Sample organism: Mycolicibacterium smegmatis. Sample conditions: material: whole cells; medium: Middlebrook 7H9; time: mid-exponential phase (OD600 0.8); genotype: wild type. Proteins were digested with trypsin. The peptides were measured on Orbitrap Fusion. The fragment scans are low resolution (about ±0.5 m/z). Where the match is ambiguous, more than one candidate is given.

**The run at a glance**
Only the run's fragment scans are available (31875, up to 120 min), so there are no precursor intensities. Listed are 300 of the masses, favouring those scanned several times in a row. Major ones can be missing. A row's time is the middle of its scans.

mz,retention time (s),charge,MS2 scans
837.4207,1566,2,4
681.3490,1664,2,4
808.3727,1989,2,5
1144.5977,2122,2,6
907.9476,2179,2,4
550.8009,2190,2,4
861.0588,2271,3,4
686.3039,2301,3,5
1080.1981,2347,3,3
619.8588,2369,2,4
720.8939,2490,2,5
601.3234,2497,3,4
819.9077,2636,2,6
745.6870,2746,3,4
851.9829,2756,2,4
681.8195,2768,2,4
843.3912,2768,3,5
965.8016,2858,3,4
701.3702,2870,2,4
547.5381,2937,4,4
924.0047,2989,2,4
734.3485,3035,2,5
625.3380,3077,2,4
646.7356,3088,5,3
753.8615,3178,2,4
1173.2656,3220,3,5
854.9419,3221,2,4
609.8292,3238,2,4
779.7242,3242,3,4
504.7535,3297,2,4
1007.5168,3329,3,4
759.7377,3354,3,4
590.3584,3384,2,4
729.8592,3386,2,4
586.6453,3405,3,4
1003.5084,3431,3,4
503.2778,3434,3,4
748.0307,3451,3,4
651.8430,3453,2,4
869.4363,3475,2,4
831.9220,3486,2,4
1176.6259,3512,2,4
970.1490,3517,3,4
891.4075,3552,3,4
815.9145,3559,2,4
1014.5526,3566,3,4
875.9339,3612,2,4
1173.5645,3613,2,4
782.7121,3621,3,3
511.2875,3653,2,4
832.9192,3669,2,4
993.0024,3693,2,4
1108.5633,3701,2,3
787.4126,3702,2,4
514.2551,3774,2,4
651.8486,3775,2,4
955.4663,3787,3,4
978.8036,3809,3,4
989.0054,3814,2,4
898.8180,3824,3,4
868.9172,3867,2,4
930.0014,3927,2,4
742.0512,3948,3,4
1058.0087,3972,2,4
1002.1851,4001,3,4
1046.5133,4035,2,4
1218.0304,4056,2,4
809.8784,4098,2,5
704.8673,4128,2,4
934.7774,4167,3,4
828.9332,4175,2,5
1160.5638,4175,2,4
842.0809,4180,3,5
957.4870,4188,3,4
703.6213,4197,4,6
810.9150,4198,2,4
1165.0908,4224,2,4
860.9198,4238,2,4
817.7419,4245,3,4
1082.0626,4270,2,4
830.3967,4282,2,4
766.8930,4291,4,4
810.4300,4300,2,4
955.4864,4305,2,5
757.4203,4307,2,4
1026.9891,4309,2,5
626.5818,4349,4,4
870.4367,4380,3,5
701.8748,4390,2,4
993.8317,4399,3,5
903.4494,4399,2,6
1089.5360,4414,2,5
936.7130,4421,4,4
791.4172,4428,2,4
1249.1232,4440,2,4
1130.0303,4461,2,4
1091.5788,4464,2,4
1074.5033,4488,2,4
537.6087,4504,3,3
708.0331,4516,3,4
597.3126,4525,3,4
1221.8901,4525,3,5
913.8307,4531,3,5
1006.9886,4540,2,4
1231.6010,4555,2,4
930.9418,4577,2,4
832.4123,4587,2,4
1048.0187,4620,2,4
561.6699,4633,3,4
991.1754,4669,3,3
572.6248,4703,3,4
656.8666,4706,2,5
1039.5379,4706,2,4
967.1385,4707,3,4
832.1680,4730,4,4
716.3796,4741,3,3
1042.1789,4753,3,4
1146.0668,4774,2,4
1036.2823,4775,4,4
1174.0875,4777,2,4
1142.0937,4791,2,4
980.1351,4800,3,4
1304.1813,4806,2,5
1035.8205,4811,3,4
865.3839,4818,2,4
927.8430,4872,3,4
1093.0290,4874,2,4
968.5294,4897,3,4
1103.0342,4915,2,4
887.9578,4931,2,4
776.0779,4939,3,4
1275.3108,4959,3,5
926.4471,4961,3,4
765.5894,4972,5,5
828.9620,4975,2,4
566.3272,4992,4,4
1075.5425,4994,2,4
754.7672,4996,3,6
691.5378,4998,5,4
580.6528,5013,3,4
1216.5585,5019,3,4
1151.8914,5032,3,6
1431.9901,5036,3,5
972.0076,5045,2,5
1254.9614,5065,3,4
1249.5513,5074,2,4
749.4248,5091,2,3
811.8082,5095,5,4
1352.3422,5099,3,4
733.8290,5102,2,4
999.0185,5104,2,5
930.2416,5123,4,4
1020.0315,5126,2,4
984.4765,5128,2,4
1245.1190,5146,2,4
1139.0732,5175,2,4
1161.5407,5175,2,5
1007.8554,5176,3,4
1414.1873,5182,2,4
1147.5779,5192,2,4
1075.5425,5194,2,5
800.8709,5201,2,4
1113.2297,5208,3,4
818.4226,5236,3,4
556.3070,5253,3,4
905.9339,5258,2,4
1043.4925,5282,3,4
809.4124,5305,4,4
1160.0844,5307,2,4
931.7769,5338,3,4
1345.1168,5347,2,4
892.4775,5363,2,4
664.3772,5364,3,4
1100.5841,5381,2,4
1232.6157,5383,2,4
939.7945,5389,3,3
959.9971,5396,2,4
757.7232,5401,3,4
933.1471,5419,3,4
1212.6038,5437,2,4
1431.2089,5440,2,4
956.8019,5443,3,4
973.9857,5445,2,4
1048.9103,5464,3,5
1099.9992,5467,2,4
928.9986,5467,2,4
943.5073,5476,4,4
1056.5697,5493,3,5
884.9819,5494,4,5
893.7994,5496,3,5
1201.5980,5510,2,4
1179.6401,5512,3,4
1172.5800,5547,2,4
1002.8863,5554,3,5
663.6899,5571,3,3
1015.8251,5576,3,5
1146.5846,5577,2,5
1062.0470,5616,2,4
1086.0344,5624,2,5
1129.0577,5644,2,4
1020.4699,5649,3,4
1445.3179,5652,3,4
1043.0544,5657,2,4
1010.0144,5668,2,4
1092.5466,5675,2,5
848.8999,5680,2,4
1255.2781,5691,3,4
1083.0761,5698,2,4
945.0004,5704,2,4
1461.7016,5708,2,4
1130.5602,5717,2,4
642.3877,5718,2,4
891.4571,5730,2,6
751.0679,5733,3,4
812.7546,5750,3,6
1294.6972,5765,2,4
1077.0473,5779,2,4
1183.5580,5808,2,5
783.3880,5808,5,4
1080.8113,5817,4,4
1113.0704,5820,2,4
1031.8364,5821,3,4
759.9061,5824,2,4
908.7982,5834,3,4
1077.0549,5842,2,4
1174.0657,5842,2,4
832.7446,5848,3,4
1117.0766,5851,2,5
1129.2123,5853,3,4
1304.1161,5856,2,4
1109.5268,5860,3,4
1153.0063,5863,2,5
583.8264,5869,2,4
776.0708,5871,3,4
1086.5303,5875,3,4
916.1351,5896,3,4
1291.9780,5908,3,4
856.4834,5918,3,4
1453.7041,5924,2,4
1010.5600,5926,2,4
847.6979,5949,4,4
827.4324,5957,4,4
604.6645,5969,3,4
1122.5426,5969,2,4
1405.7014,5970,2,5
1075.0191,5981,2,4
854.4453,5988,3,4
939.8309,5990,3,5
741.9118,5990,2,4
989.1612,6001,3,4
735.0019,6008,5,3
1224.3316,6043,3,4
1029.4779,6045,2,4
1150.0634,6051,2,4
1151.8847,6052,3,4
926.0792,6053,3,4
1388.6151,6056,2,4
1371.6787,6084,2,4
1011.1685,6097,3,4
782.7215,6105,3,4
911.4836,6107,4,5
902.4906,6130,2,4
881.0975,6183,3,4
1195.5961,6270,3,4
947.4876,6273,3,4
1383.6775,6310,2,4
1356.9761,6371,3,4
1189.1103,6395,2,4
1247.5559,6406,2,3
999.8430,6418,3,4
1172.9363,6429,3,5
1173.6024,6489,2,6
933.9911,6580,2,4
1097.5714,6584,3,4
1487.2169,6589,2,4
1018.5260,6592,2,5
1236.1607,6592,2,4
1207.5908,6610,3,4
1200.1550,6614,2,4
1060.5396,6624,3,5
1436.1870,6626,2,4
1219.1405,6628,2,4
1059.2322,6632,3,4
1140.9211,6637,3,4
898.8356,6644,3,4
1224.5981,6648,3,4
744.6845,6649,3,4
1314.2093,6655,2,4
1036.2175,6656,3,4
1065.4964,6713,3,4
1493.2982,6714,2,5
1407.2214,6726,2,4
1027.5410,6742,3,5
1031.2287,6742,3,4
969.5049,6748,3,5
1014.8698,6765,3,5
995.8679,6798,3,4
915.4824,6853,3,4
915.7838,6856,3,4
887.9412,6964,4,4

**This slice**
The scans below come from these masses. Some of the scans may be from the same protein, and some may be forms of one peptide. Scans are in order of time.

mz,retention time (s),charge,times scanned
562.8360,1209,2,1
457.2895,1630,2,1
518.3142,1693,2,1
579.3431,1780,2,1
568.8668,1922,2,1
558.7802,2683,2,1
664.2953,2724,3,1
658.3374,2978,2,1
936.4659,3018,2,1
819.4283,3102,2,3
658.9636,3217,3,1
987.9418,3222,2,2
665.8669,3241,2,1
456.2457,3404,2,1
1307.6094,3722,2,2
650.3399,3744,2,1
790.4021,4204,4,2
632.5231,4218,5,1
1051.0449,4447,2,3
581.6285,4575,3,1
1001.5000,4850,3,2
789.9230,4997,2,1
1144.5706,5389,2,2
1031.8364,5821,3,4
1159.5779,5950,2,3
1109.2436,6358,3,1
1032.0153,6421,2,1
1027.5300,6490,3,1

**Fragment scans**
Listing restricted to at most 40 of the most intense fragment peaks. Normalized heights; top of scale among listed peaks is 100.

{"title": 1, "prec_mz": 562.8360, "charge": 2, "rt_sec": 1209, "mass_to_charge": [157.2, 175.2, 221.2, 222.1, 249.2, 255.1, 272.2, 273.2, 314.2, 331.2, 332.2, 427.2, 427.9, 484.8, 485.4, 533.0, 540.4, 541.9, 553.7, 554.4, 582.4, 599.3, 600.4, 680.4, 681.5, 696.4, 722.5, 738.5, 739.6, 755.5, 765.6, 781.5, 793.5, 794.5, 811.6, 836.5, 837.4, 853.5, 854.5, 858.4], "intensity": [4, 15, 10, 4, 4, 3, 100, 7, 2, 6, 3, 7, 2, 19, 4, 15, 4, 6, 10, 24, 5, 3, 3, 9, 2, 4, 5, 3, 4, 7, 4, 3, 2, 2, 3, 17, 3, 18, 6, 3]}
Peptide: RVAVVGRDPR
How sure: 0.99
From: Phosphoglucosamine mutase (glmM, A0QSQ1)
Peak identities:
| m/z | ion |
|---|---|
| 157.2 | y1-H2O+ |
| 175.2 | y1+ |
| 255.1 | y2-NH3+ |
| 272.2 | y2+ |
| 484.8 | y9++ |
| 553.7 | precursor-H2O++ |
| 738.5 | b7+ |
| 781.5 | y7-NH3+ |
| 836.5 | b8-NH3+ |
| 837.4 | b8-NH3+ M+1 |
| 853.5 | b8+ |
| 854.5 | b8+ M+1 |

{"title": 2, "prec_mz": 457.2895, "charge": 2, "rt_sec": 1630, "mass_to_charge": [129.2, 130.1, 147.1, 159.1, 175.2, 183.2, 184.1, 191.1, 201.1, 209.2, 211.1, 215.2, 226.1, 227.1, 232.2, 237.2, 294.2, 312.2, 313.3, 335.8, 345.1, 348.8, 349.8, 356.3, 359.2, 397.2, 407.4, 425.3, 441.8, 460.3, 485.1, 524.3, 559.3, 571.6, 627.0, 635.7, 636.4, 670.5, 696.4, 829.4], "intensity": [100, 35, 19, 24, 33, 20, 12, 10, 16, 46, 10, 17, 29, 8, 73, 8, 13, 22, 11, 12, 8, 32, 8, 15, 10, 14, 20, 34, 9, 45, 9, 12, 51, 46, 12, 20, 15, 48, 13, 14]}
Peptide: DKPITLVK
How sure: 0.99
From: histidine kinase (MSMEG_1515, A0QSK9)
Peak identities:
| m/z | ion |
|---|---|
| 129.2 | y1-H2O+ |
| 147.1 | y1+ |
| 226.1 | b2-H2O+ |
| 335.8 | y6++ |
| 359.2 | y3+ |
| 460.3 | y4+ |
| 670.5 | y6+ |

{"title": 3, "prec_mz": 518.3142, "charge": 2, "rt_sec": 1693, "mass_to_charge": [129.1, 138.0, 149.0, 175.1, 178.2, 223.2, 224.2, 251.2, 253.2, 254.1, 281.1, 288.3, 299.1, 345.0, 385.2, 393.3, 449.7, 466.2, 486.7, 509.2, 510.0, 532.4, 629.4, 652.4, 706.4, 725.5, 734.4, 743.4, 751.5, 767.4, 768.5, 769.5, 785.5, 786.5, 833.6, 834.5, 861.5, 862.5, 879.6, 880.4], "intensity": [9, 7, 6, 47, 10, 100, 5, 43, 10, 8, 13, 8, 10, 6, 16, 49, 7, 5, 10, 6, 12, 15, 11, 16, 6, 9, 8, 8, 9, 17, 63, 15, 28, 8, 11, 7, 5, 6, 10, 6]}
Peptide: HIPRPIFR
How sure: 0.99
From: Decaprenylphosphoryl-2-keto-beta-D-erythro-pentose reductase (dprE2, A0R610)
Peak identities:
| m/z | ion |
|---|---|
| 175.1 | y1+ |
| 223.2 | a2+ |
| 251.2 | b2+ |
| 345.0 | y5++ |
| 393.3 | y6++ |
| 449.7 | y7++ |
| 509.2 | precursor-H2O++ |
| 532.4 | y4+ |
| 768.5 | y6-NH3+ |
| 769.5 | y6-NH3+ M+1 |
| 785.5 | y6+ |
| 786.5 | y6+ M+1 |
| 861.5 | b7+ |

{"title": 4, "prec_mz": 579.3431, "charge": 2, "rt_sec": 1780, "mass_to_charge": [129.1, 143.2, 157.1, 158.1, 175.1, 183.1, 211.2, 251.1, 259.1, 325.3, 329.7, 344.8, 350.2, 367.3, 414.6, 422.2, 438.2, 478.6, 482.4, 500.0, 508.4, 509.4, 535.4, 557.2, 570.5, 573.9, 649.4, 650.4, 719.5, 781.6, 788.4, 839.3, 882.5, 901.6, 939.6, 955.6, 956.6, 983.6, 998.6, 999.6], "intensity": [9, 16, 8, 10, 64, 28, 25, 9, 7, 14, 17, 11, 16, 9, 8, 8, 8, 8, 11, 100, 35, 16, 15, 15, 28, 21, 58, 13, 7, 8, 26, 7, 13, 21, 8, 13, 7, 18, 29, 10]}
Peptide: AAPIRPLYTR
How sure: 0.99
From: Uridylate kinase (pyrH, A0QVD9)
Peak identities:
| m/z | ion |
|---|---|
| 143.2 | b2+ |
| 157.1 | y1-H2O+ |
| 158.1 | y1-NH3+ |
| 175.1 | y1+ |
| 259.1 | y2-NH3+ |
| 325.3 | a4+ or y5++ |
| 422.2 | y3-NH3+ |
| 508.4 | y8++ |
| 509.4 | b5+ |
| 570.5 | precursor-H2O++ |
| 649.4 | y5+ |
| 650.4 | y5+ M+1 |
| 719.5 | b7+ |
| 788.4 | y6-NH3+ |
| 882.5 | b8+ |
| 901.6 | y7-NH3+ |
| 983.6 | b9+ |
| 998.6 | y8-NH3+ |
| 999.6 | y8-NH3+ M+1 |

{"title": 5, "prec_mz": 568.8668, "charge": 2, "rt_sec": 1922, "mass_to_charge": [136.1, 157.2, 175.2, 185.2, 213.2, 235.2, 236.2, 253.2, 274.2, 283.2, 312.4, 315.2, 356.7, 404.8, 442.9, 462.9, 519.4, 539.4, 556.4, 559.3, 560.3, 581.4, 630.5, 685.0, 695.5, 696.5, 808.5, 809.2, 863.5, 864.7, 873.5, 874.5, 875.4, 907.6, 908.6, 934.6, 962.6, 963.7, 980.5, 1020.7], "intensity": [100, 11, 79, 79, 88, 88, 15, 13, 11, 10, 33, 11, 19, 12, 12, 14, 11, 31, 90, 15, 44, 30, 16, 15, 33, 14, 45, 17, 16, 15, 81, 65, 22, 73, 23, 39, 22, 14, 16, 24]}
Peptide: VLVIRPGQVR
How sure: 0.99
From: Decaprenylphosphoryl-2-keto-beta-D-erythro-pentose reductase (dprE2, A0R610)
Peak identities:
| m/z | ion |
|---|---|
| 157.2 | y1-H2O+ |
| 175.2 | y1+ |
| 185.2 | a2+ |
| 213.2 | b2+ |
| 274.2 | y2+ |
| 312.4 | b3+ |
| 356.7 | y6++ |
| 462.9 | y8++ |
| 519.4 | y9++ |
| 539.4 | y5-NH3+ |
| 556.4 | y5+ |
| 560.3 | precursor-H2O++ |
| 581.4 | b5+ |
| 863.5 | b8+ |
| 962.6 | b9+ |
| 963.7 | b9+ M+1 |
| 1020.7 | y9-NH3+ |

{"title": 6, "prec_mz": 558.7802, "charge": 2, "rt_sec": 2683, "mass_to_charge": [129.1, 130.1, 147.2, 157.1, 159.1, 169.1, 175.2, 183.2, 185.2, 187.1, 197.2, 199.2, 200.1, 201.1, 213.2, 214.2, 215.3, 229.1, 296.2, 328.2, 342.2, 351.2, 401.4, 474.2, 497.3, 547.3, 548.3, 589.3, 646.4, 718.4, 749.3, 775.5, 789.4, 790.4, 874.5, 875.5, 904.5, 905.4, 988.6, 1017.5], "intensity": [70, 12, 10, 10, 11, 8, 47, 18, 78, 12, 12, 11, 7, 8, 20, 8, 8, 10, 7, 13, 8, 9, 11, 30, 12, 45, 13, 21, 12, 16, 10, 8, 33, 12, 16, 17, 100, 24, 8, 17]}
Peptide: VLDAEDALDR
How sure: 0.99
From: Phosphoglucosamine mutase (glmM, A0QSQ1)
Peak identities:
| m/z | ion |
|---|---|
| 157.1 | y1-H2O+ |
| 175.2 | y1+ |
| 185.2 | a2+ |
| 213.2 | b2+ |
| 328.2 | b3+ |
| 474.2 | y4+ |
| 589.3 | y5+ |
| 718.4 | y6+ |
| 789.4 | y7+ |
| 790.4 | y7+ M+1 |
| 904.5 | y8+ |
| 905.4 | y8+ M+1 |
| 1017.5 | y9+ |

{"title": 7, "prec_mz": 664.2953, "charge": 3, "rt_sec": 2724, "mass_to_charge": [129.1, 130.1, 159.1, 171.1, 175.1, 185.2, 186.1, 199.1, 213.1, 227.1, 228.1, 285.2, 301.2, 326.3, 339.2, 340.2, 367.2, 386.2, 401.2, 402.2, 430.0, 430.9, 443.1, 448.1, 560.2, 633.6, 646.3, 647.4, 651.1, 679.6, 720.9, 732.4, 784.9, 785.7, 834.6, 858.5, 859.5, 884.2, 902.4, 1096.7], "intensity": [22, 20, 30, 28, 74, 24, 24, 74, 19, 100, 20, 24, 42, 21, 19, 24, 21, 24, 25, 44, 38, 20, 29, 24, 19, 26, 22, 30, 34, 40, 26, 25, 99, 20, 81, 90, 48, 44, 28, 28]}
Peptide: ANDM[Oxidation]WGPTEDPNSAWKR
How sure: 0.99
From: Diacylglycerol acyltransferase/mycolyltransferase Ag85B (fbpB, A0QU51)
Peak identities:
| m/z | ion |
|---|---|
| 159.1 | imm(W) |
| 175.1 | y1+ |
| 186.1 | b2+ |
| 285.2 | y2-H2O+ |
| 301.2 | b3+ |
| 402.2 | y10+++ |
| 430.0 | y7++ |
| 448.1 | b4+ |
| 647.4 | y5+ |
| 651.1 | y11++ |
| 679.6 | y12++ |
| 858.5 | y7+ |
| 859.5 | y7+ M+1 |

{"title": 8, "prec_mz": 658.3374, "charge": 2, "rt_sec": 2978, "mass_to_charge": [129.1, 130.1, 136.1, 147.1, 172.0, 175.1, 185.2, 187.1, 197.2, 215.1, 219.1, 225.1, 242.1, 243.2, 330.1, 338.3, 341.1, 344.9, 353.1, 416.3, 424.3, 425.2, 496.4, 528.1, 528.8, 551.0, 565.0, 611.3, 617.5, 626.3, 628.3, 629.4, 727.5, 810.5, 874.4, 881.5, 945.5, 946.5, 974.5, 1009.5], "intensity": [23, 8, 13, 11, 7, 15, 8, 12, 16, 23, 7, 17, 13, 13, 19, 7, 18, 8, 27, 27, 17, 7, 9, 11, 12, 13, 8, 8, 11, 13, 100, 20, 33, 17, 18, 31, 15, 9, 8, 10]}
Peptide: ELQAM[Oxidation]VPDLQR
How sure: 0.99
From: Diacylglycerol acyltransferase/mycolyltransferase Ag85B (fbpB, A0QU51)
Peak identities:
| m/z | ion |
|---|---|
| 175.1 | y1+ |
| 215.1 | a2+ |
| 225.1 | b2-H2O+ |
| 243.2 | b2+ |
| 353.1 | b3-H2O+ |
| 416.3 | y3+ |
| 424.3 | b4-H2O+ |
| 628.3 | y5+ |
| 629.4 | y5+ M+1 |
| 727.5 | y6+ |
| 874.4 | y7+ |
| 945.5 | y8+ |
| 946.5 | y8+ M+1 |

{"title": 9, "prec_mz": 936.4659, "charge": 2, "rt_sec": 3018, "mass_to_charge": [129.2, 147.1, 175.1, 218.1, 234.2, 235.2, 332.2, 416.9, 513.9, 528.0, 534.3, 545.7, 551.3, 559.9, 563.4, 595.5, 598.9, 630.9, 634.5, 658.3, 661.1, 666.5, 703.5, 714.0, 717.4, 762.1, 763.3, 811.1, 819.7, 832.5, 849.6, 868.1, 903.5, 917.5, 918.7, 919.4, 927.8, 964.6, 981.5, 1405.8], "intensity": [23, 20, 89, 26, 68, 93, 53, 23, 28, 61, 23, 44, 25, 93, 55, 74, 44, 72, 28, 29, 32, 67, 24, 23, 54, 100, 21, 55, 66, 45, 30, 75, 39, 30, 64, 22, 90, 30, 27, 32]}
Peptide: HPDSDIFLDDVTVSRR
How sure: 0.90
From: Glycogen accumulation regulator GarA (garA, A0QYG2)
Peak identities:
| m/z | ion |
|---|---|
| 175.1 | y1+ |
| 218.1 | b2-NH3+ |
| 235.2 | b2+ |
| 332.2 | b3-H2O+ |
| 534.3 | b5-H2O+ |
| 661.1 | y11++ |
| 717.4 | y6+ |
| 762.1 | y13++ |
| 819.7 | y14++ |
| 832.5 | y7+ |
| 849.6 | b15++ |
| 868.1 | y15++ |
| 927.8 | precursor-H2O++ |

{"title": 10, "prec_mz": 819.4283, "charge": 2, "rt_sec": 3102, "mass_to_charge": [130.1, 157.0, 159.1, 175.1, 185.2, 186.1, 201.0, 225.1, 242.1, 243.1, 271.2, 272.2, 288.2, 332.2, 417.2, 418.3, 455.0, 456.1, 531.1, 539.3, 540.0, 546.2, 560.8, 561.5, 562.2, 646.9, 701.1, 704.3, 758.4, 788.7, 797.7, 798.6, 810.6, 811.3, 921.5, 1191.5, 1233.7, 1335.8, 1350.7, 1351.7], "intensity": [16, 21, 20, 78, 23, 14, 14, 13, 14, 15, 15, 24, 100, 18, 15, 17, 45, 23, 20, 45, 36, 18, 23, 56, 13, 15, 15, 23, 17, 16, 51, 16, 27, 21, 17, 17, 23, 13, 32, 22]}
Peptide: TTSVGDRYVLEELR
How sure: 0.99
From: Phosphoglucosamine mutase (glmM, A0QSQ1)
Peak identities:
| m/z | ion |
|---|---|
| 157.0 | y1-H2O+ |
| 175.1 | y1+ or a2+ |
| 185.2 | b2-H2O+ |
| 271.2 | y2-NH3+ |
| 272.2 | b3-H2O+ |
| 288.2 | y2+ |
| 417.2 | y3+ |
| 418.3 | a5+ |
| 539.3 | y8++ |
| 546.2 | y4+ |
| 758.4 | y6+ |
| 810.6 | precursor-H2O++ |
| 921.5 | y7+ |
| 1350.7 | b12+ |
| 1351.7 | b12+ M+1 |

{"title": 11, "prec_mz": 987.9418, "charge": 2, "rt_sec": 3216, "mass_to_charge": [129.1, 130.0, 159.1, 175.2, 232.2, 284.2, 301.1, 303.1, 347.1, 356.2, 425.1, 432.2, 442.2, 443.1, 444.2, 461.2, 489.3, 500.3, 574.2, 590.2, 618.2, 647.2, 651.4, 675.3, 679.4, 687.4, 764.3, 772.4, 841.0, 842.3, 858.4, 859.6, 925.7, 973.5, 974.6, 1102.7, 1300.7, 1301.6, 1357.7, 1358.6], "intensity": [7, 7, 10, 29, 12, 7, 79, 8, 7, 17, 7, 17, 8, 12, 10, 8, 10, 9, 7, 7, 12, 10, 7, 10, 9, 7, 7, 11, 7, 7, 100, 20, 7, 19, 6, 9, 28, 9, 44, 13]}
Compared with scan 7, this peptide measures about 16.00 Da lighter. Shared peaks include scan 7's b3+, y1+, y7+ and y12++. Shifted by that mass: scan 7's b4+ to 432.2.
Peptide: ANDMWGPTEDPNSAWKR
How sure: 0.99
From: Diacylglycerol acyltransferase/mycolyltransferase Ag85B (fbpB, A0QU51)
Peak identities:
| m/z | ion |
|---|---|
| 159.1 | imm(W) |
| 175.2 | y1+ |
| 284.2 | b3-NH3+ |
| 301.1 | b3+ |
| 303.1 | y2+ |
| 432.2 | b4+ |
| 489.3 | y3+ |
| 590.2 | a5+ |
| 618.2 | b5+ |
| 647.2 | a6+ or y5+ |
| 675.3 | b6+ |
| 679.4 | y12++ |
| 772.4 | b7+ or y13++ |
| 858.4 | y7+ |
| 859.6 | y7+ M+1 |
| 973.5 | y8+ |
| 974.6 | y8+ M+1 |
| 1102.7 | y9+ |
| 1300.7 | y11+ |
| 1301.6 | y11+ M+1 |
| 1357.7 | y12+ |
| 1358.6 | y12+ M+1 |

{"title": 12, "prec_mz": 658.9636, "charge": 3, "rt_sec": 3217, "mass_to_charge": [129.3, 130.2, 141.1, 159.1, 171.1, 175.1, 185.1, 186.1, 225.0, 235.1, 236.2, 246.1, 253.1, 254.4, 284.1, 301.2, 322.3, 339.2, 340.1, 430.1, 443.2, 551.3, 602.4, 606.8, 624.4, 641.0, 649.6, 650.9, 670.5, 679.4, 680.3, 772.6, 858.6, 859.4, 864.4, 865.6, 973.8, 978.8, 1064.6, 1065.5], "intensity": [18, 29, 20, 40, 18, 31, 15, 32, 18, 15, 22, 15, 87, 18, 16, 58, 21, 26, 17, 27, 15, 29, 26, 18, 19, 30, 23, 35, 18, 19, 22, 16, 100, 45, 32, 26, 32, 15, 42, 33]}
The same neutral mass as scan 11, in a different charge state and at about the same time. Recurring here: that scan's b3+, y1+, y7+, y8+ and y12++.
Peptide: ANDMWGPTEDPNSAWKR
How sure: 0.99
From: Diacylglycerol acyltransferase/mycolyltransferase Ag85B (fbpB, A0QU51)
Peak identities:
| m/z | ion |
|---|---|
| 159.1 | imm(W) |
| 175.1 | y1+ |
| 186.1 | b2+ |
| 284.1 | b3-NH3+ |
| 301.2 | b3+ |
| 430.1 | y7++ |
| 602.4 | y10++ |
| 650.9 | y11++ |
| 670.5 | y12-H2O++ |
| 679.4 | y12++ |
| 772.6 | y13++ |
| 858.6 | y7+ |
| 859.4 | y7+ M+1 |
| 973.8 | y8+ |

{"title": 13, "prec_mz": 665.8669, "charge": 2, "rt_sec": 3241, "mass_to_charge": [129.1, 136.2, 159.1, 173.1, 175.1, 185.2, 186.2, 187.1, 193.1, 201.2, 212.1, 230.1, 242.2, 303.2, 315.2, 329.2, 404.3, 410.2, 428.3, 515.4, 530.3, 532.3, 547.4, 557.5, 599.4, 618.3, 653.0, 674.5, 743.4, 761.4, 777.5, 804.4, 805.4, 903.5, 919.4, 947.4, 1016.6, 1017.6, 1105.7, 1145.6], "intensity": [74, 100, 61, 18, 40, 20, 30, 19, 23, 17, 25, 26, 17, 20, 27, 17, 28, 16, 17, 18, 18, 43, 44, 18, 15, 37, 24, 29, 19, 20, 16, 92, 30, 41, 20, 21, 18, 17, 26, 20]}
Peptide: GKELVWAPGAFR
How sure: 0.99
From: Decaprenylphosphoryl-2-keto-beta-D-erythro-pentose reductase (dprE2, A0R610)
Peak identities:
| m/z | ion |
|---|---|
| 159.1 | imm(W) |
| 175.1 | y1+ |
| 186.2 | b2+ |
| 315.2 | b3+ |
| 410.2 | b4-H2O+ |
| 428.3 | b4+ |
| 530.3 | y5-NH3+ |
| 547.4 | y5+ |
| 618.3 | y6+ |
| 804.4 | y7+ |
| 805.4 | y7+ M+1 |
| 903.5 | y8+ |
| 1016.6 | y9+ |
| 1145.6 | y10+ |

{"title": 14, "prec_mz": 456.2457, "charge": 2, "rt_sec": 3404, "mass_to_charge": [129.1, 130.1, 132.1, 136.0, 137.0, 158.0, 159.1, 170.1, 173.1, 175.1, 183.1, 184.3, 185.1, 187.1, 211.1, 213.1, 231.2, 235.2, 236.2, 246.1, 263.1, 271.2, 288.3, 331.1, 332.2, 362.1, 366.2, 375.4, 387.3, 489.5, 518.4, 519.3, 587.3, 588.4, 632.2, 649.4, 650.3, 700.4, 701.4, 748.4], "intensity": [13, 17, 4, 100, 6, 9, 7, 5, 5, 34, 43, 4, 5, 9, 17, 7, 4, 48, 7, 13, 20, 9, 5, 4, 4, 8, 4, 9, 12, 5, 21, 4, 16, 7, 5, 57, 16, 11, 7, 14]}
Peptide: YVMMVLR
How sure: 0.99
From: Decaprenylphosphoryl-2-keto-beta-D-erythro-pentose reductase (dprE2, A0R610)
Peak identities:
| m/z | ion |
|---|---|
| 175.1 | y1+ |
| 235.2 | a2+ |
| 246.1 | b2-NH3+ |
| 263.1 | b2+ |
| 271.2 | y2-NH3+ |
| 288.3 | y2+ |
| 366.2 | a3+ |
| 387.3 | y3+ |
| 518.4 | y4+ |
| 519.3 | y4+ M+1 |
| 649.4 | y5+ |
| 650.3 | y5+ M+1 |
| 748.4 | y6+ |

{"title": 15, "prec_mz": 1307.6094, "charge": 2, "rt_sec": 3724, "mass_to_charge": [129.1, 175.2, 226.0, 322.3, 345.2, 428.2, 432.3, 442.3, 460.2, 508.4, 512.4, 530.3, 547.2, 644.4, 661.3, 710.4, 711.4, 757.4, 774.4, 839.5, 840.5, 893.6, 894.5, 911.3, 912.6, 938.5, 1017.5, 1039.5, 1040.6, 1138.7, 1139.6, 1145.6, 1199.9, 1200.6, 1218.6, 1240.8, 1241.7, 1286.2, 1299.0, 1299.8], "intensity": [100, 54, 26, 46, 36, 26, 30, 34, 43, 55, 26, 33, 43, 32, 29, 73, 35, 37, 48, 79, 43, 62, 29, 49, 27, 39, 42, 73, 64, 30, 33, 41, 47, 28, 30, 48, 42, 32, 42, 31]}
Peptide: TDKDSNLGADQSEDVTVETTSVFR
How sure: 0.99
From: Glycogen accumulation regulator GarA (garA, A0QYG2)
Peak identities:
| m/z | ion |
|---|---|
| 175.2 | y1+ |
| 322.3 | y2+ |
| 345.2 | b3+ |
| 432.3 | a4+ |
| 442.3 | b4-H2O+ |
| 460.2 | b4+ |
| 508.4 | y4+ |
| 530.3 | b5-NH3+ |
| 547.2 | b5+ |
| 644.4 | b6-NH3+ |
| 661.3 | b6+ |
| 710.4 | y6+ |
| 711.4 | y6+ M+1 |
| 757.4 | b7-NH3+ |
| 774.4 | b7+ |
| 839.5 | y7+ |
| 840.5 | y7+ M+1 |
| 938.5 | y8+ |
| 1017.5 | b10+ |
| 1039.5 | y9+ |
| 1138.7 | y10+ |
| 1145.6 | b11+ |
| 1199.9 | y22++ |
| 1299.0 | precursor-H2O++ |

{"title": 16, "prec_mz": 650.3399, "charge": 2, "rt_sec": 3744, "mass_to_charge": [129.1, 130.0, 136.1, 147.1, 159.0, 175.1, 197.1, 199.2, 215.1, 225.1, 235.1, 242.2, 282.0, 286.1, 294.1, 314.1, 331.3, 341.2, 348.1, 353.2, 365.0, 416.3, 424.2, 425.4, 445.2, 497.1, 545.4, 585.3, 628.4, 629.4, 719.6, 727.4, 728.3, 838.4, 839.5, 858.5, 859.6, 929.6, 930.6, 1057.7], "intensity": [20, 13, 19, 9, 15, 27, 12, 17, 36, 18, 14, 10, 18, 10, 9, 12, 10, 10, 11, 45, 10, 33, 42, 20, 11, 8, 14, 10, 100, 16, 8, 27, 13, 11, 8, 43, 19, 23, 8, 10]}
Relative to scan 8, this peptide measures about 16.00 Da lighter. The peaks in common include scan 8's y1+, y3+, y5+ and y6+. Moved by the same mass: scan 8's y7+ to 858.5, y8+ to 929.6.
Peptide: ELQAMVPDLQR
How sure: 0.99
From: Diacylglycerol acyltransferase/mycolyltransferase Ag85B (fbpB, A0QU51)
Peak identities:
| m/z | ion |
|---|---|
| 175.1 | y1+ |
| 215.1 | a2+ |
| 286.1 | y2-NH3+ |
| 353.2 | b3-H2O+ |
| 416.3 | y3+ |
| 424.2 | b4-H2O+ |
| 545.4 | a5+ |
| 628.4 | y5+ |
| 629.4 | y5+ M+1 |
| 727.4 | y6+ |
| 728.3 | y6+ M+1 |
| 858.5 | y7+ |
| 859.6 | y7+ M+1 |
| 929.6 | y8+ |
| 930.6 | y8+ M+1 |
| 1057.7 | y9+ |

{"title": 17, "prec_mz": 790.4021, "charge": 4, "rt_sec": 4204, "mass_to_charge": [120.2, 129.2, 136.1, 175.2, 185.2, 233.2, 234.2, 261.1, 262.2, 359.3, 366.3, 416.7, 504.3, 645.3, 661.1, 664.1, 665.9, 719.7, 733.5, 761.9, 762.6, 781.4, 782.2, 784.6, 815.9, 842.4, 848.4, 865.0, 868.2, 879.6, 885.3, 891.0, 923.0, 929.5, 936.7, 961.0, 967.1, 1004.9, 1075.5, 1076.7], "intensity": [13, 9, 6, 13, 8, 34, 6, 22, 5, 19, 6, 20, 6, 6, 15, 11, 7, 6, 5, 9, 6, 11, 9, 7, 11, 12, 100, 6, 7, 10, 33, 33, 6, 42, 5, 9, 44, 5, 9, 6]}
Relative to scan 9, this peptide measures about 1286.66 Da heavier. Shared peaks include scan 9's y1+, y11++ and y15++.
Peptide: FLLDQPTTSAGRHPDSDIFLDDVTVSRR
How sure: 0.99
From: Glycogen accumulation regulator GarA (garA, A0QYG2)
Peak identities:
| m/z | ion |
|---|---|
| 120.2 | imm(F) |
| 175.2 | y1+ |
| 233.2 | a2+ |
| 261.1 | b2+ |
| 359.3 | y6++ |
| 416.7 | y7++ |
| 661.1 | y11++ |
| 719.7 | y19+++ |
| 761.9 | b14++ or y13++ |
| 782.2 | y21+++ |
| 815.9 | y22+++ |
| 848.4 | y23+++ |
| 868.2 | y15++ |
| 891.0 | y24+++ |
| 929.5 | y25+++ |
| 936.7 | y16++ |
| 961.0 | y26-H2O+++ |
| 967.1 | y26+++ |

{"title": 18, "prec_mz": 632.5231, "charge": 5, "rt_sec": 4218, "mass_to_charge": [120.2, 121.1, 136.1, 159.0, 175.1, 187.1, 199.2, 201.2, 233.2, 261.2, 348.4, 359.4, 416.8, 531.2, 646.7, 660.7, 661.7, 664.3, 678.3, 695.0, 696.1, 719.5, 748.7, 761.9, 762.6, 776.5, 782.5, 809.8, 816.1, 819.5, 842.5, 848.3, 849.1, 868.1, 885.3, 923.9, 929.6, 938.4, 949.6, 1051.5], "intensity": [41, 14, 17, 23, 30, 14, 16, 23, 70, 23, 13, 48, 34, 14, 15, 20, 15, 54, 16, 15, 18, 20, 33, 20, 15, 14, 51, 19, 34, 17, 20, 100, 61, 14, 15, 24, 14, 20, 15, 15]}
The same neutral mass as scan 17, at another charge and at about the same time. Shared peaks include that scan's y1+, y6++, y7++, y15++, y19+++, y21+++, y22+++ and y23+++.
Peptide: FLLDQPTTSAGRHPDSDIFLDDVTVSRR
How sure: 0.99
From: Glycogen accumulation regulator GarA (garA, A0QYG2)
Peak identities:
| m/z | ion |
|---|---|
| 120.2 | imm(F) |
| 175.1 | y1+ |
| 233.2 | a2+ |
| 261.2 | b2+ |
| 359.4 | y6++ |
| 416.8 | y7++ |
| 719.5 | y19+++ |
| 748.7 | y20+++ |
| 782.5 | y21+++ |
| 816.1 | y22+++ |
| 848.3 | y23+++ |
| 868.1 | y15++ |
| 929.6 | y8-H2O+ or y25+++ |

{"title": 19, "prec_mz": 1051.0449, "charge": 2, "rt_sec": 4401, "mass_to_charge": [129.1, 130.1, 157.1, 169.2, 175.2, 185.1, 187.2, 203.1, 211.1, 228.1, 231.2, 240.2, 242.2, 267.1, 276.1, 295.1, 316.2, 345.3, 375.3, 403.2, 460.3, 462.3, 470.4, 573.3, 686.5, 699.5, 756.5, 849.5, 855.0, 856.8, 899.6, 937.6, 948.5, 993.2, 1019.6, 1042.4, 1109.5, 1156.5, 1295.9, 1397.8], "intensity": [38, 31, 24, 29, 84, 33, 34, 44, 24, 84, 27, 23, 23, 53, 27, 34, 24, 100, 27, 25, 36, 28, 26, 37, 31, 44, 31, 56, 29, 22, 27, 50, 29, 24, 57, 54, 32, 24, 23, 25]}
Peptide: VQFQSGGPGSHAVYLLDGLR
How sure: 0.99
From: Diacylglycerol acyltransferase/mycolyltransferase Ag85B (fbpB, A0QU51)
Peak identities:
| m/z | ion |
|---|---|
| 157.1 | y1-H2O+ |
| 175.2 | y1+ |
| 211.1 | b2-NH3+ |
| 228.1 | b2+ |
| 345.3 | y3+ |
| 375.3 | b3+ |
| 460.3 | y4+ |
| 573.3 | y5+ |
| 686.5 | y6+ |
| 699.5 | y13++ |
| 756.5 | y15++ |
| 849.5 | y7+ |
| 855.0 | y17-H2O++ |
| 937.6 | y18++ |
| 948.5 | y8+ |
| 1019.6 | y9+ |
| 1042.4 | precursor-H2O++ |
| 1156.5 | y10+ |
| 1397.8 | y13+ |

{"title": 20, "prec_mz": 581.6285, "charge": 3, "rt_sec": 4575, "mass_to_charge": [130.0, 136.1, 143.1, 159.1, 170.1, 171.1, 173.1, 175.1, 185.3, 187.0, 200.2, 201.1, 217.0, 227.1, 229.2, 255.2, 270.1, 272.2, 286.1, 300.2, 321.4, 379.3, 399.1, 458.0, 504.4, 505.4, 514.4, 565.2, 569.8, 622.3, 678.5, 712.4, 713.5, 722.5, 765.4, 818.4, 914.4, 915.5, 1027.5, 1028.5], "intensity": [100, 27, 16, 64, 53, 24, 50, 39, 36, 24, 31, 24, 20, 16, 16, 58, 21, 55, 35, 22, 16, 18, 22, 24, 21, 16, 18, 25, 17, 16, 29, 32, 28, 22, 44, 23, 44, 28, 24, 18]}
Peptide: WLSLSELSDAHSLER
How sure: 0.99
From: ABC-type quaternary amine transporter (MSMEG_2926, A0QWF7)
Peak identities:
| m/z | ion |
|---|---|
| 159.1 | imm(W) |
| 175.1 | y1+ |
| 272.2 | a2+ |
| 300.2 | b2+ |
| 321.4 | y5++ |
| 399.1 | y3-H2O+ |
| 458.0 | y8++ |
| 504.4 | y4+ |
| 514.4 | y9++ |
| 569.8 | y10-H2O++ |
| 622.3 | y11++ |
| 712.4 | y6+ |
| 722.5 | y13++ |
| 914.4 | y8+ |
| 915.5 | y8+ M+1 |
| 1027.5 | y9+ |
| 1028.5 | y9+ M+1 |

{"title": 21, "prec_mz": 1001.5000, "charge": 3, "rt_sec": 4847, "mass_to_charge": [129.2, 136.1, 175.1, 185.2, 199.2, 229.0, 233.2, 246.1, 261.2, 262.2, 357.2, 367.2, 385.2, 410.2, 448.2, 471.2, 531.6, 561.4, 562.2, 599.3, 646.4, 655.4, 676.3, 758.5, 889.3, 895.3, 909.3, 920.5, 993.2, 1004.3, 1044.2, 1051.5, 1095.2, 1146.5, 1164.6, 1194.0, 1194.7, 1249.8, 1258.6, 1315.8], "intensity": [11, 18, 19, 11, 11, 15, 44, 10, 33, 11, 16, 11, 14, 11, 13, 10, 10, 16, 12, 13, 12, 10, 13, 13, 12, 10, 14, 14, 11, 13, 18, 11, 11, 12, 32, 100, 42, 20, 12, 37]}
Peptide: FLLDQPTTSAGRHPDSDIFLDDVTVSR
How sure: 0.90
From: Glycogen accumulation regulator GarA (garA, A0QYG2)
Peak identities:
| m/z | ion |
|---|---|
| 175.1 | y1+ |
| 233.2 | a2+ |
| 261.2 | b2+ |
| 471.2 | b4-H2O+ |
| 561.4 | y5+ |
| 599.3 | b5-H2O+ |
| 676.3 | y6+ |
| 1044.2 | y19++ |
| 1051.5 | y9+ |
| 1164.6 | y10+ |
| 1194.0 | y22++ |

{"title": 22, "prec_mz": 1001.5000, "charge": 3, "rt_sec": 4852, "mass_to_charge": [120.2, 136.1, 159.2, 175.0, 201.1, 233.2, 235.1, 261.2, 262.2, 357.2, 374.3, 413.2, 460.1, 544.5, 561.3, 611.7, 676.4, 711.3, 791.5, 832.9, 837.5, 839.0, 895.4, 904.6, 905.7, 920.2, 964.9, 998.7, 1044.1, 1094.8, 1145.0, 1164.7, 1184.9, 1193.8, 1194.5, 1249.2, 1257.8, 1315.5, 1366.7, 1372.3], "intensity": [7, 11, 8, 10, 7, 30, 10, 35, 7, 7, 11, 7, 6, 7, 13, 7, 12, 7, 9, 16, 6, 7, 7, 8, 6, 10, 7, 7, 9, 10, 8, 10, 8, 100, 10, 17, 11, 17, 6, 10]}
The same precursor as scan 21 and at about the same time. Shared peaks include scan 21's b2+, y1+, y5+, y6+, y10+, y19++ and y22++.
Peptide: FLLDQPTTSAGRHPDSDIFLDDVTVSR
How sure: 0.99
From: Glycogen accumulation regulator GarA (garA, A0QYG2)
Peak identities:
| m/z | ion |
|---|---|
| 175.0 | y1+ |
| 233.2 | a2+ |
| 261.2 | b2+ |
| 374.3 | b3+ |
| 544.5 | y5-NH3+ |
| 561.3 | y5+ |
| 676.4 | y6+ |
| 791.5 | y7+ |
| 832.9 | y23-H2O+++ |
| 839.0 | y23+++ |
| 904.6 | y8+ |
| 920.2 | b17++ |
| 964.9 | y17++ |
| 1044.1 | y19++ |
| 1094.8 | y20++ |
| 1145.0 | y21++ |
| 1164.7 | y10+ |
| 1193.8 | y22++ |
| 1257.8 | y23++ |
| 1315.5 | y24++ |
| 1366.7 | y12+ |

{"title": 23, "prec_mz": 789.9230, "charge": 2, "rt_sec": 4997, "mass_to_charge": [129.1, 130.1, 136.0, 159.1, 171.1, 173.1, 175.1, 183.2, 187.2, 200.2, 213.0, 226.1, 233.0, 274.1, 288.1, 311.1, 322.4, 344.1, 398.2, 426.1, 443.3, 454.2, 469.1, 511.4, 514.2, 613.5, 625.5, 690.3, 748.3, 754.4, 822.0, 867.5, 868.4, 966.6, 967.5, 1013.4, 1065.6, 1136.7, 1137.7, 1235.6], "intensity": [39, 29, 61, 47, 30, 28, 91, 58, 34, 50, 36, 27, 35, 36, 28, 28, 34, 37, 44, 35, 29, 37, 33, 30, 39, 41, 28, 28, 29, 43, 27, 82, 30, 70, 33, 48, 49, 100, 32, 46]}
Peptide: SGAQVAVVIGGGNFFR
How sure: 0.99
From: Uridylate kinase (pyrH, A0QVD9)
Peak identities:
| m/z | ion |
|---|---|
| 175.1 | y1+ |
| 322.4 | y2+ |
| 344.1 | b4+ |
| 443.3 | b5+ |
| 469.1 | y3+ |
| 514.2 | b6+ |
| 613.5 | b7+ |
| 754.4 | y7+ |
| 867.5 | y8+ |
| 868.4 | y8+ M+1 |
| 966.6 | y9+ |
| 967.5 | y9+ M+1 |
| 1065.6 | y10+ |
| 1136.7 | y11+ |
| 1137.7 | y11+ M+1 |
| 1235.6 | y12+ |

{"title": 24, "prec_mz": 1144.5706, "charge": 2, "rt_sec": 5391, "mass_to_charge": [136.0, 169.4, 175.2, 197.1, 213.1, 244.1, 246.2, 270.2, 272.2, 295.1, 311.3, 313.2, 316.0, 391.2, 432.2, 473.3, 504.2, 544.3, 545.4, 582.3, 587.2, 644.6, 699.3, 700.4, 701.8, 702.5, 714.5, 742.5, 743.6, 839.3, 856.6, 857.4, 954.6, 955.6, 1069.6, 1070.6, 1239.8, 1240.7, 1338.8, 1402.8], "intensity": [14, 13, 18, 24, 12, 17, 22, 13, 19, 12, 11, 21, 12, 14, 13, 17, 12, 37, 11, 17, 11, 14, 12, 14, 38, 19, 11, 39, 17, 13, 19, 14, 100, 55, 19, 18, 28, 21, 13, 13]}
Peptide: LGGEM[Oxidation]FGGGQVGLDPDVVAQVAR
How sure: 0.99
From: Uridylate kinase (pyrH, A0QVD9)
Peak identities:
| m/z | ion |
|---|---|
| 175.2 | y1+ |
| 246.2 | y2+ |
| 473.3 | y4+ |
| 504.2 | b5+ |
| 544.3 | y5+ |
| 545.4 | y5+ M+1 |
| 742.5 | y7+ |
| 743.6 | y7+ M+1 |
| 954.6 | y9+ |
| 955.6 | y9+ M+1 |
| 1069.6 | y10+ |
| 1239.8 | y12+ |
| 1240.7 | y12+ M+1 |
| 1338.8 | y13+ |

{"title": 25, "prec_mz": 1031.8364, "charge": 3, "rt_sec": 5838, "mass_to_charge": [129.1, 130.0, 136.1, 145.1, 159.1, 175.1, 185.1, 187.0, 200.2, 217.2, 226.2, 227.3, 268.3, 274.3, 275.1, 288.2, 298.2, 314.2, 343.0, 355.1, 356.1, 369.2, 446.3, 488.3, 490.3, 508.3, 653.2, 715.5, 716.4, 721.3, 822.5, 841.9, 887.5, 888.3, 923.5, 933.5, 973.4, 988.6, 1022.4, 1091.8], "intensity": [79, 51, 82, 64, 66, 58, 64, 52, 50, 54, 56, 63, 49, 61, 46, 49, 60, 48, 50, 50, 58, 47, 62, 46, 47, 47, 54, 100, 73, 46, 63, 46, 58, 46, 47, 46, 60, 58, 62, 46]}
Peptide: SGEFSLGGEQSGHIVMPSFGTTGDGIVTGLR
How sure: 0.90
From: Phosphoglucosamine mutase (glmM, A0QSQ1)
Peak identities:
| m/z | ion |
|---|---|
| 145.1 | b2+ |
| 175.1 | y1+ |
| 274.3 | b3+ |
| 288.2 | y2+ |
| 446.3 | y4+ |
| 508.3 | b5+ |
| 715.5 | y7+ |
| 887.5 | y9+ |
| 988.6 | y10+ |

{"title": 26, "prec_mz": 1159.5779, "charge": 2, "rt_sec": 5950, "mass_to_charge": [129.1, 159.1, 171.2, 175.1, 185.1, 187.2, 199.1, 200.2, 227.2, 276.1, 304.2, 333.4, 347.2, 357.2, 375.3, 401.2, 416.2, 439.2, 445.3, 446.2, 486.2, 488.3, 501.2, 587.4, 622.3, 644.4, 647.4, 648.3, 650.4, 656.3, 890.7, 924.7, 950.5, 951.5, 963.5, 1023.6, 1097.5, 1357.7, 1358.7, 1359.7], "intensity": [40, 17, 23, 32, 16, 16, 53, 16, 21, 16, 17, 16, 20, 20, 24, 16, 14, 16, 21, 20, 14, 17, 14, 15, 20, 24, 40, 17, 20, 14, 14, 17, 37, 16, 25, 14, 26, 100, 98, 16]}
Peptide: VVIFGAGM[Oxidation]GLPYFSTDTTAAQR
How sure: 0.90
From: Uridylate kinase (pyrH, A0QVD9)
Peak identities:
| m/z | ion |
|---|---|
| 171.2 | a2+ |
| 175.1 | y1+ |
| 199.1 | b2+ |
| 357.2 | y3-NH3+ |
| 445.3 | y4+ |
| 488.3 | a5+ |
| 587.4 | b6+ |
| 644.4 | b7+ |
| 647.4 | y6+ |
| 648.3 | y6+ M+1 |
| 950.5 | y9+ |
| 951.5 | y9+ M+1 |
| 1097.5 | y10+ |
| 1357.7 | y12+ |
| 1358.7 | y12+ M+1 |

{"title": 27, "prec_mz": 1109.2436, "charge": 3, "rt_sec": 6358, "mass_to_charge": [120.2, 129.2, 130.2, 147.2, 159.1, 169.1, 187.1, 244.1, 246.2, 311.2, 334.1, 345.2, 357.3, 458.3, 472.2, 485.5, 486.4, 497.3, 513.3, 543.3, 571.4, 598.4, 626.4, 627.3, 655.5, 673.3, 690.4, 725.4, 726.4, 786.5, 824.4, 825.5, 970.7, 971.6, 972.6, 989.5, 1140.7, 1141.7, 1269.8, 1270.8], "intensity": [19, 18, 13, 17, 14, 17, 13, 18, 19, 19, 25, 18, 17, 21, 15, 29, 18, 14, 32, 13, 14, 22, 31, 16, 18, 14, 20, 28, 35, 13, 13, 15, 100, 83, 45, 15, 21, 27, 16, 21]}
Peptide: ADFLNELDAPAAAGTEGAVSGVEGLPSGSALLVVK
How sure: 0.90
From: Glycogen accumulation regulator GarA (garA, A0QYG2)
Peak identities:
| m/z | ion |
|---|---|
| 120.2 | imm(F) |
| 129.2 | y1-H2O+ |
| 147.2 | y1+ |
| 159.1 | a2+ |
| 169.1 | b2-H2O+ |
| 187.1 | b2+ |
| 246.2 | y2+ |
| 334.1 | b3+ |
| 345.2 | y3+ |
| 458.3 | y4+ |
| 543.3 | b5-H2O+ |
| 571.4 | y5+ |
| 673.3 | b6-NH3+ |
| 690.4 | b6+ |
| 786.5 | y8+ |
| 970.7 | y10+ |
| 989.5 | b9+ |
| 1140.7 | y12+ |
| 1269.8 | y13+ |
| 1270.8 | b27++ |

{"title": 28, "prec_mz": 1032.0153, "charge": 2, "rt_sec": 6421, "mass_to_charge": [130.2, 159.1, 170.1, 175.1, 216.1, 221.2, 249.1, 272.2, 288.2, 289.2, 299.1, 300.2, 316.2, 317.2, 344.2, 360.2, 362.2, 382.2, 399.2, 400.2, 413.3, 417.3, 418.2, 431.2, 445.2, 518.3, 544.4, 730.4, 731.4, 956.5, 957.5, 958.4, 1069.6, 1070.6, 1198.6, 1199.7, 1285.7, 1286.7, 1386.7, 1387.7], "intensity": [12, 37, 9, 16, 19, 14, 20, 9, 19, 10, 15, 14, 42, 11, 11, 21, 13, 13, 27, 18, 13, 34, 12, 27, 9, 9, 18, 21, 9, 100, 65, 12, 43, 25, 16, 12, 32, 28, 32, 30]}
Peptide: WETFLTSELPEWLAANR
How sure: 0.99
From: Diacylglycerol acyltransferase/mycolyltransferase Ag85B (fbpB, A0QU51)
Peak identities:
| m/z | ion |
|---|---|
| 175.1 | y1+ |
| 272.2 | y2-NH3+ |
| 288.2 | a2+ |
| 289.2 | y2+ |
| 299.1 | b2-NH3+ |
| 316.2 | b2+ |
| 360.2 | y3+ |
| 399.2 | b3-H2O+ |
| 413.3 | y4-H2O+ |
| 417.3 | b3+ |
| 418.2 | b3+ M+1 |
| 431.2 | y4+ |
| 544.4 | y5+ |
| 730.4 | y6+ |
| 731.4 | y6+ M+1 |
| 956.5 | y8+ |
| 957.5 | y8+ M+1 |
| 1069.6 | y9+ |
| 1070.6 | y9+ M+1 |
| 1198.6 | y10+ |
| 1199.7 | y10+ M+1 |
| 1285.7 | y11+ |
| 1286.7 | y11+ M+1 |
| 1386.7 | y12+ |
| 1387.7 | y12+ M+1 |

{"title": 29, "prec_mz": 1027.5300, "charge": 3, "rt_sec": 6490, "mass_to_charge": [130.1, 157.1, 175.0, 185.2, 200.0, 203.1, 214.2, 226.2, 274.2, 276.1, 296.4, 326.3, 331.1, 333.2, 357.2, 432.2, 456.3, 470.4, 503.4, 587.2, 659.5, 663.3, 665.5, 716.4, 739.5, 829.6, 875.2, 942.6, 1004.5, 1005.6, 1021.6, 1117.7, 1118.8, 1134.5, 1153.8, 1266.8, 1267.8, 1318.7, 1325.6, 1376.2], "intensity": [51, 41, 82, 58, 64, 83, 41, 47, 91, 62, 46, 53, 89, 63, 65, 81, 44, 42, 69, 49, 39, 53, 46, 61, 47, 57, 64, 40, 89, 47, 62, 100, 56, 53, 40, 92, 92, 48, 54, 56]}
Peptide: MAQTGSSLAELADAMHSLPQVLINVAVADK
How sure: 0.90
From: Phosphoglucosamine mutase (glmM, A0QSQ1)
Peak identities:
| m/z | ion |
|---|---|
| 175.0 | a2+ |
| 203.1 | b2+ |
| 331.1 | b3+ |
| 333.2 | y3+ |
| 432.2 | b4+ or y4+ |
| 503.4 | y5+ |
| 663.3 | b7+ |
| 716.4 | y7+ |
| 739.5 | b15++ |
| 829.6 | y8+ |
| 942.6 | y9+ |
| 1021.6 | precursor-H2O+++ |
| 1117.7 | y21++ |
| 1266.8 | y12+ |
| 1267.8 | y12+ M+1 |
| 1325.6 | y26++ or b26++ |
| 1376.2 | y27++ |

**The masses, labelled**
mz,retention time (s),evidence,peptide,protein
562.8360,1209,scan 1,RVAVVGRDPR,glmM
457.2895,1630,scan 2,DKPITLVK,histidine kinase (A0QSK9)
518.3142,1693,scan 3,HIPRPIFR,dprE2
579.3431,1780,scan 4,AAPIRPLYTR,pyrH
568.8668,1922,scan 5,VLVIRPGQVR,dprE2
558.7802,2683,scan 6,VLDAEDALDR,glmM
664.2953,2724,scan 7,ANDM[Oxidation]WGPTEDPNSAWKR,fbpB
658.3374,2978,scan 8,ELQAM[Oxidation]VPDLQR,fbpB
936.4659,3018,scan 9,HPDSDIFLDDVTVSRR,garA
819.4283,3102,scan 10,TTSVGDRYVLEELR,glmM
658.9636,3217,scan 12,ANDMWGPTEDPNSAWKR,fbpB
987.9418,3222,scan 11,ANDMWGPTEDPNSAWKR,fbpB
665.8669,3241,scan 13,GKELVWAPGAFR,dprE2
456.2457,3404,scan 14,YVMMVLR,dprE2
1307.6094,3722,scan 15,TDKDSNLGADQSEDVTVETTSVFR,garA
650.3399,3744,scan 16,ELQAMVPDLQR,fbpB
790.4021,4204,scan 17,FLLDQPTTSAGRHPDSDIFLDDVTVSRR,garA
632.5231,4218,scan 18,FLLDQPTTSAGRHPDSDIFLDDVTVSRR,garA
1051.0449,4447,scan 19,VQFQSGGPGSHAVYLLDGLR,fbpB
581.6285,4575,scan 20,WLSLSELSDAHSLER,ABC-type quaternary amine transporter (A0QWF7)
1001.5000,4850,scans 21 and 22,FLLDQPTTSAGRHPDSDIFLDDVTVSR,garA
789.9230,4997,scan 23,SGAQVAVVIGGGNFFR,pyrH
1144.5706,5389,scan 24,LGGEM[Oxidation]FGGGQVGLDPDVVAQVAR,pyrH
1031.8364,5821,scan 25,SGEFSLGGEQSGHIVMPSFGTTGDGIVTGLR,glmM
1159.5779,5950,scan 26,VVIFGAGM[Oxidation]GLPYFSTDTTAAQR,pyrH
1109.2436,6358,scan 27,ADFLNELDAPAAAGTEGAVSGVEGLPSGSALLVVK,garA
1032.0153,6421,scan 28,WETFLTSELPEWLAANR,fbpB
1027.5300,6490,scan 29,MAQTGSSLAELADAMHSLPQVLINVAVADK,glmM

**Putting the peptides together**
- Scans 1, 6, 10, 25 and 29: 5 peptides of Phosphoglucosamine mutase (glmM, A0QSQ1). These scans cover residues 51-60, 157-166, 311-355 and 360-389 of its 453 residues.
- Scans 3, 5, 13 and 14: 4 peptides of Decaprenylphosphoryl-2-keto-beta-D-erythro-pentose reductase (dprE2, A0R610). These scans cover residues 185-194 and 224-250 of its 254 residues.
- Scans 4, 23, 24 and 26: 4 peptides of Uridylate kinase (pyrH, A0QVD9). These scans cover residues 10-19, 24-46, 54-69 and 138-159 of its 248 residues.
- Scans 7, 8, 11, 12, 16, 19 and 28: 4 peptides of Diacylglycerol acyltransferase/mycolyltransferase Ag85B (fbpB, A0QU51). These scans cover residues 64-83, 137-153, 216-232 and 312-322 of its 325 residues.
- Scans 9, 15, 17, 18, 21, 22 and 27: 5 peptides of Glycogen accumulation regulator GarA (garA, A0QYG2). These scans cover residues 2-60 and 69-96 of its 158 residues.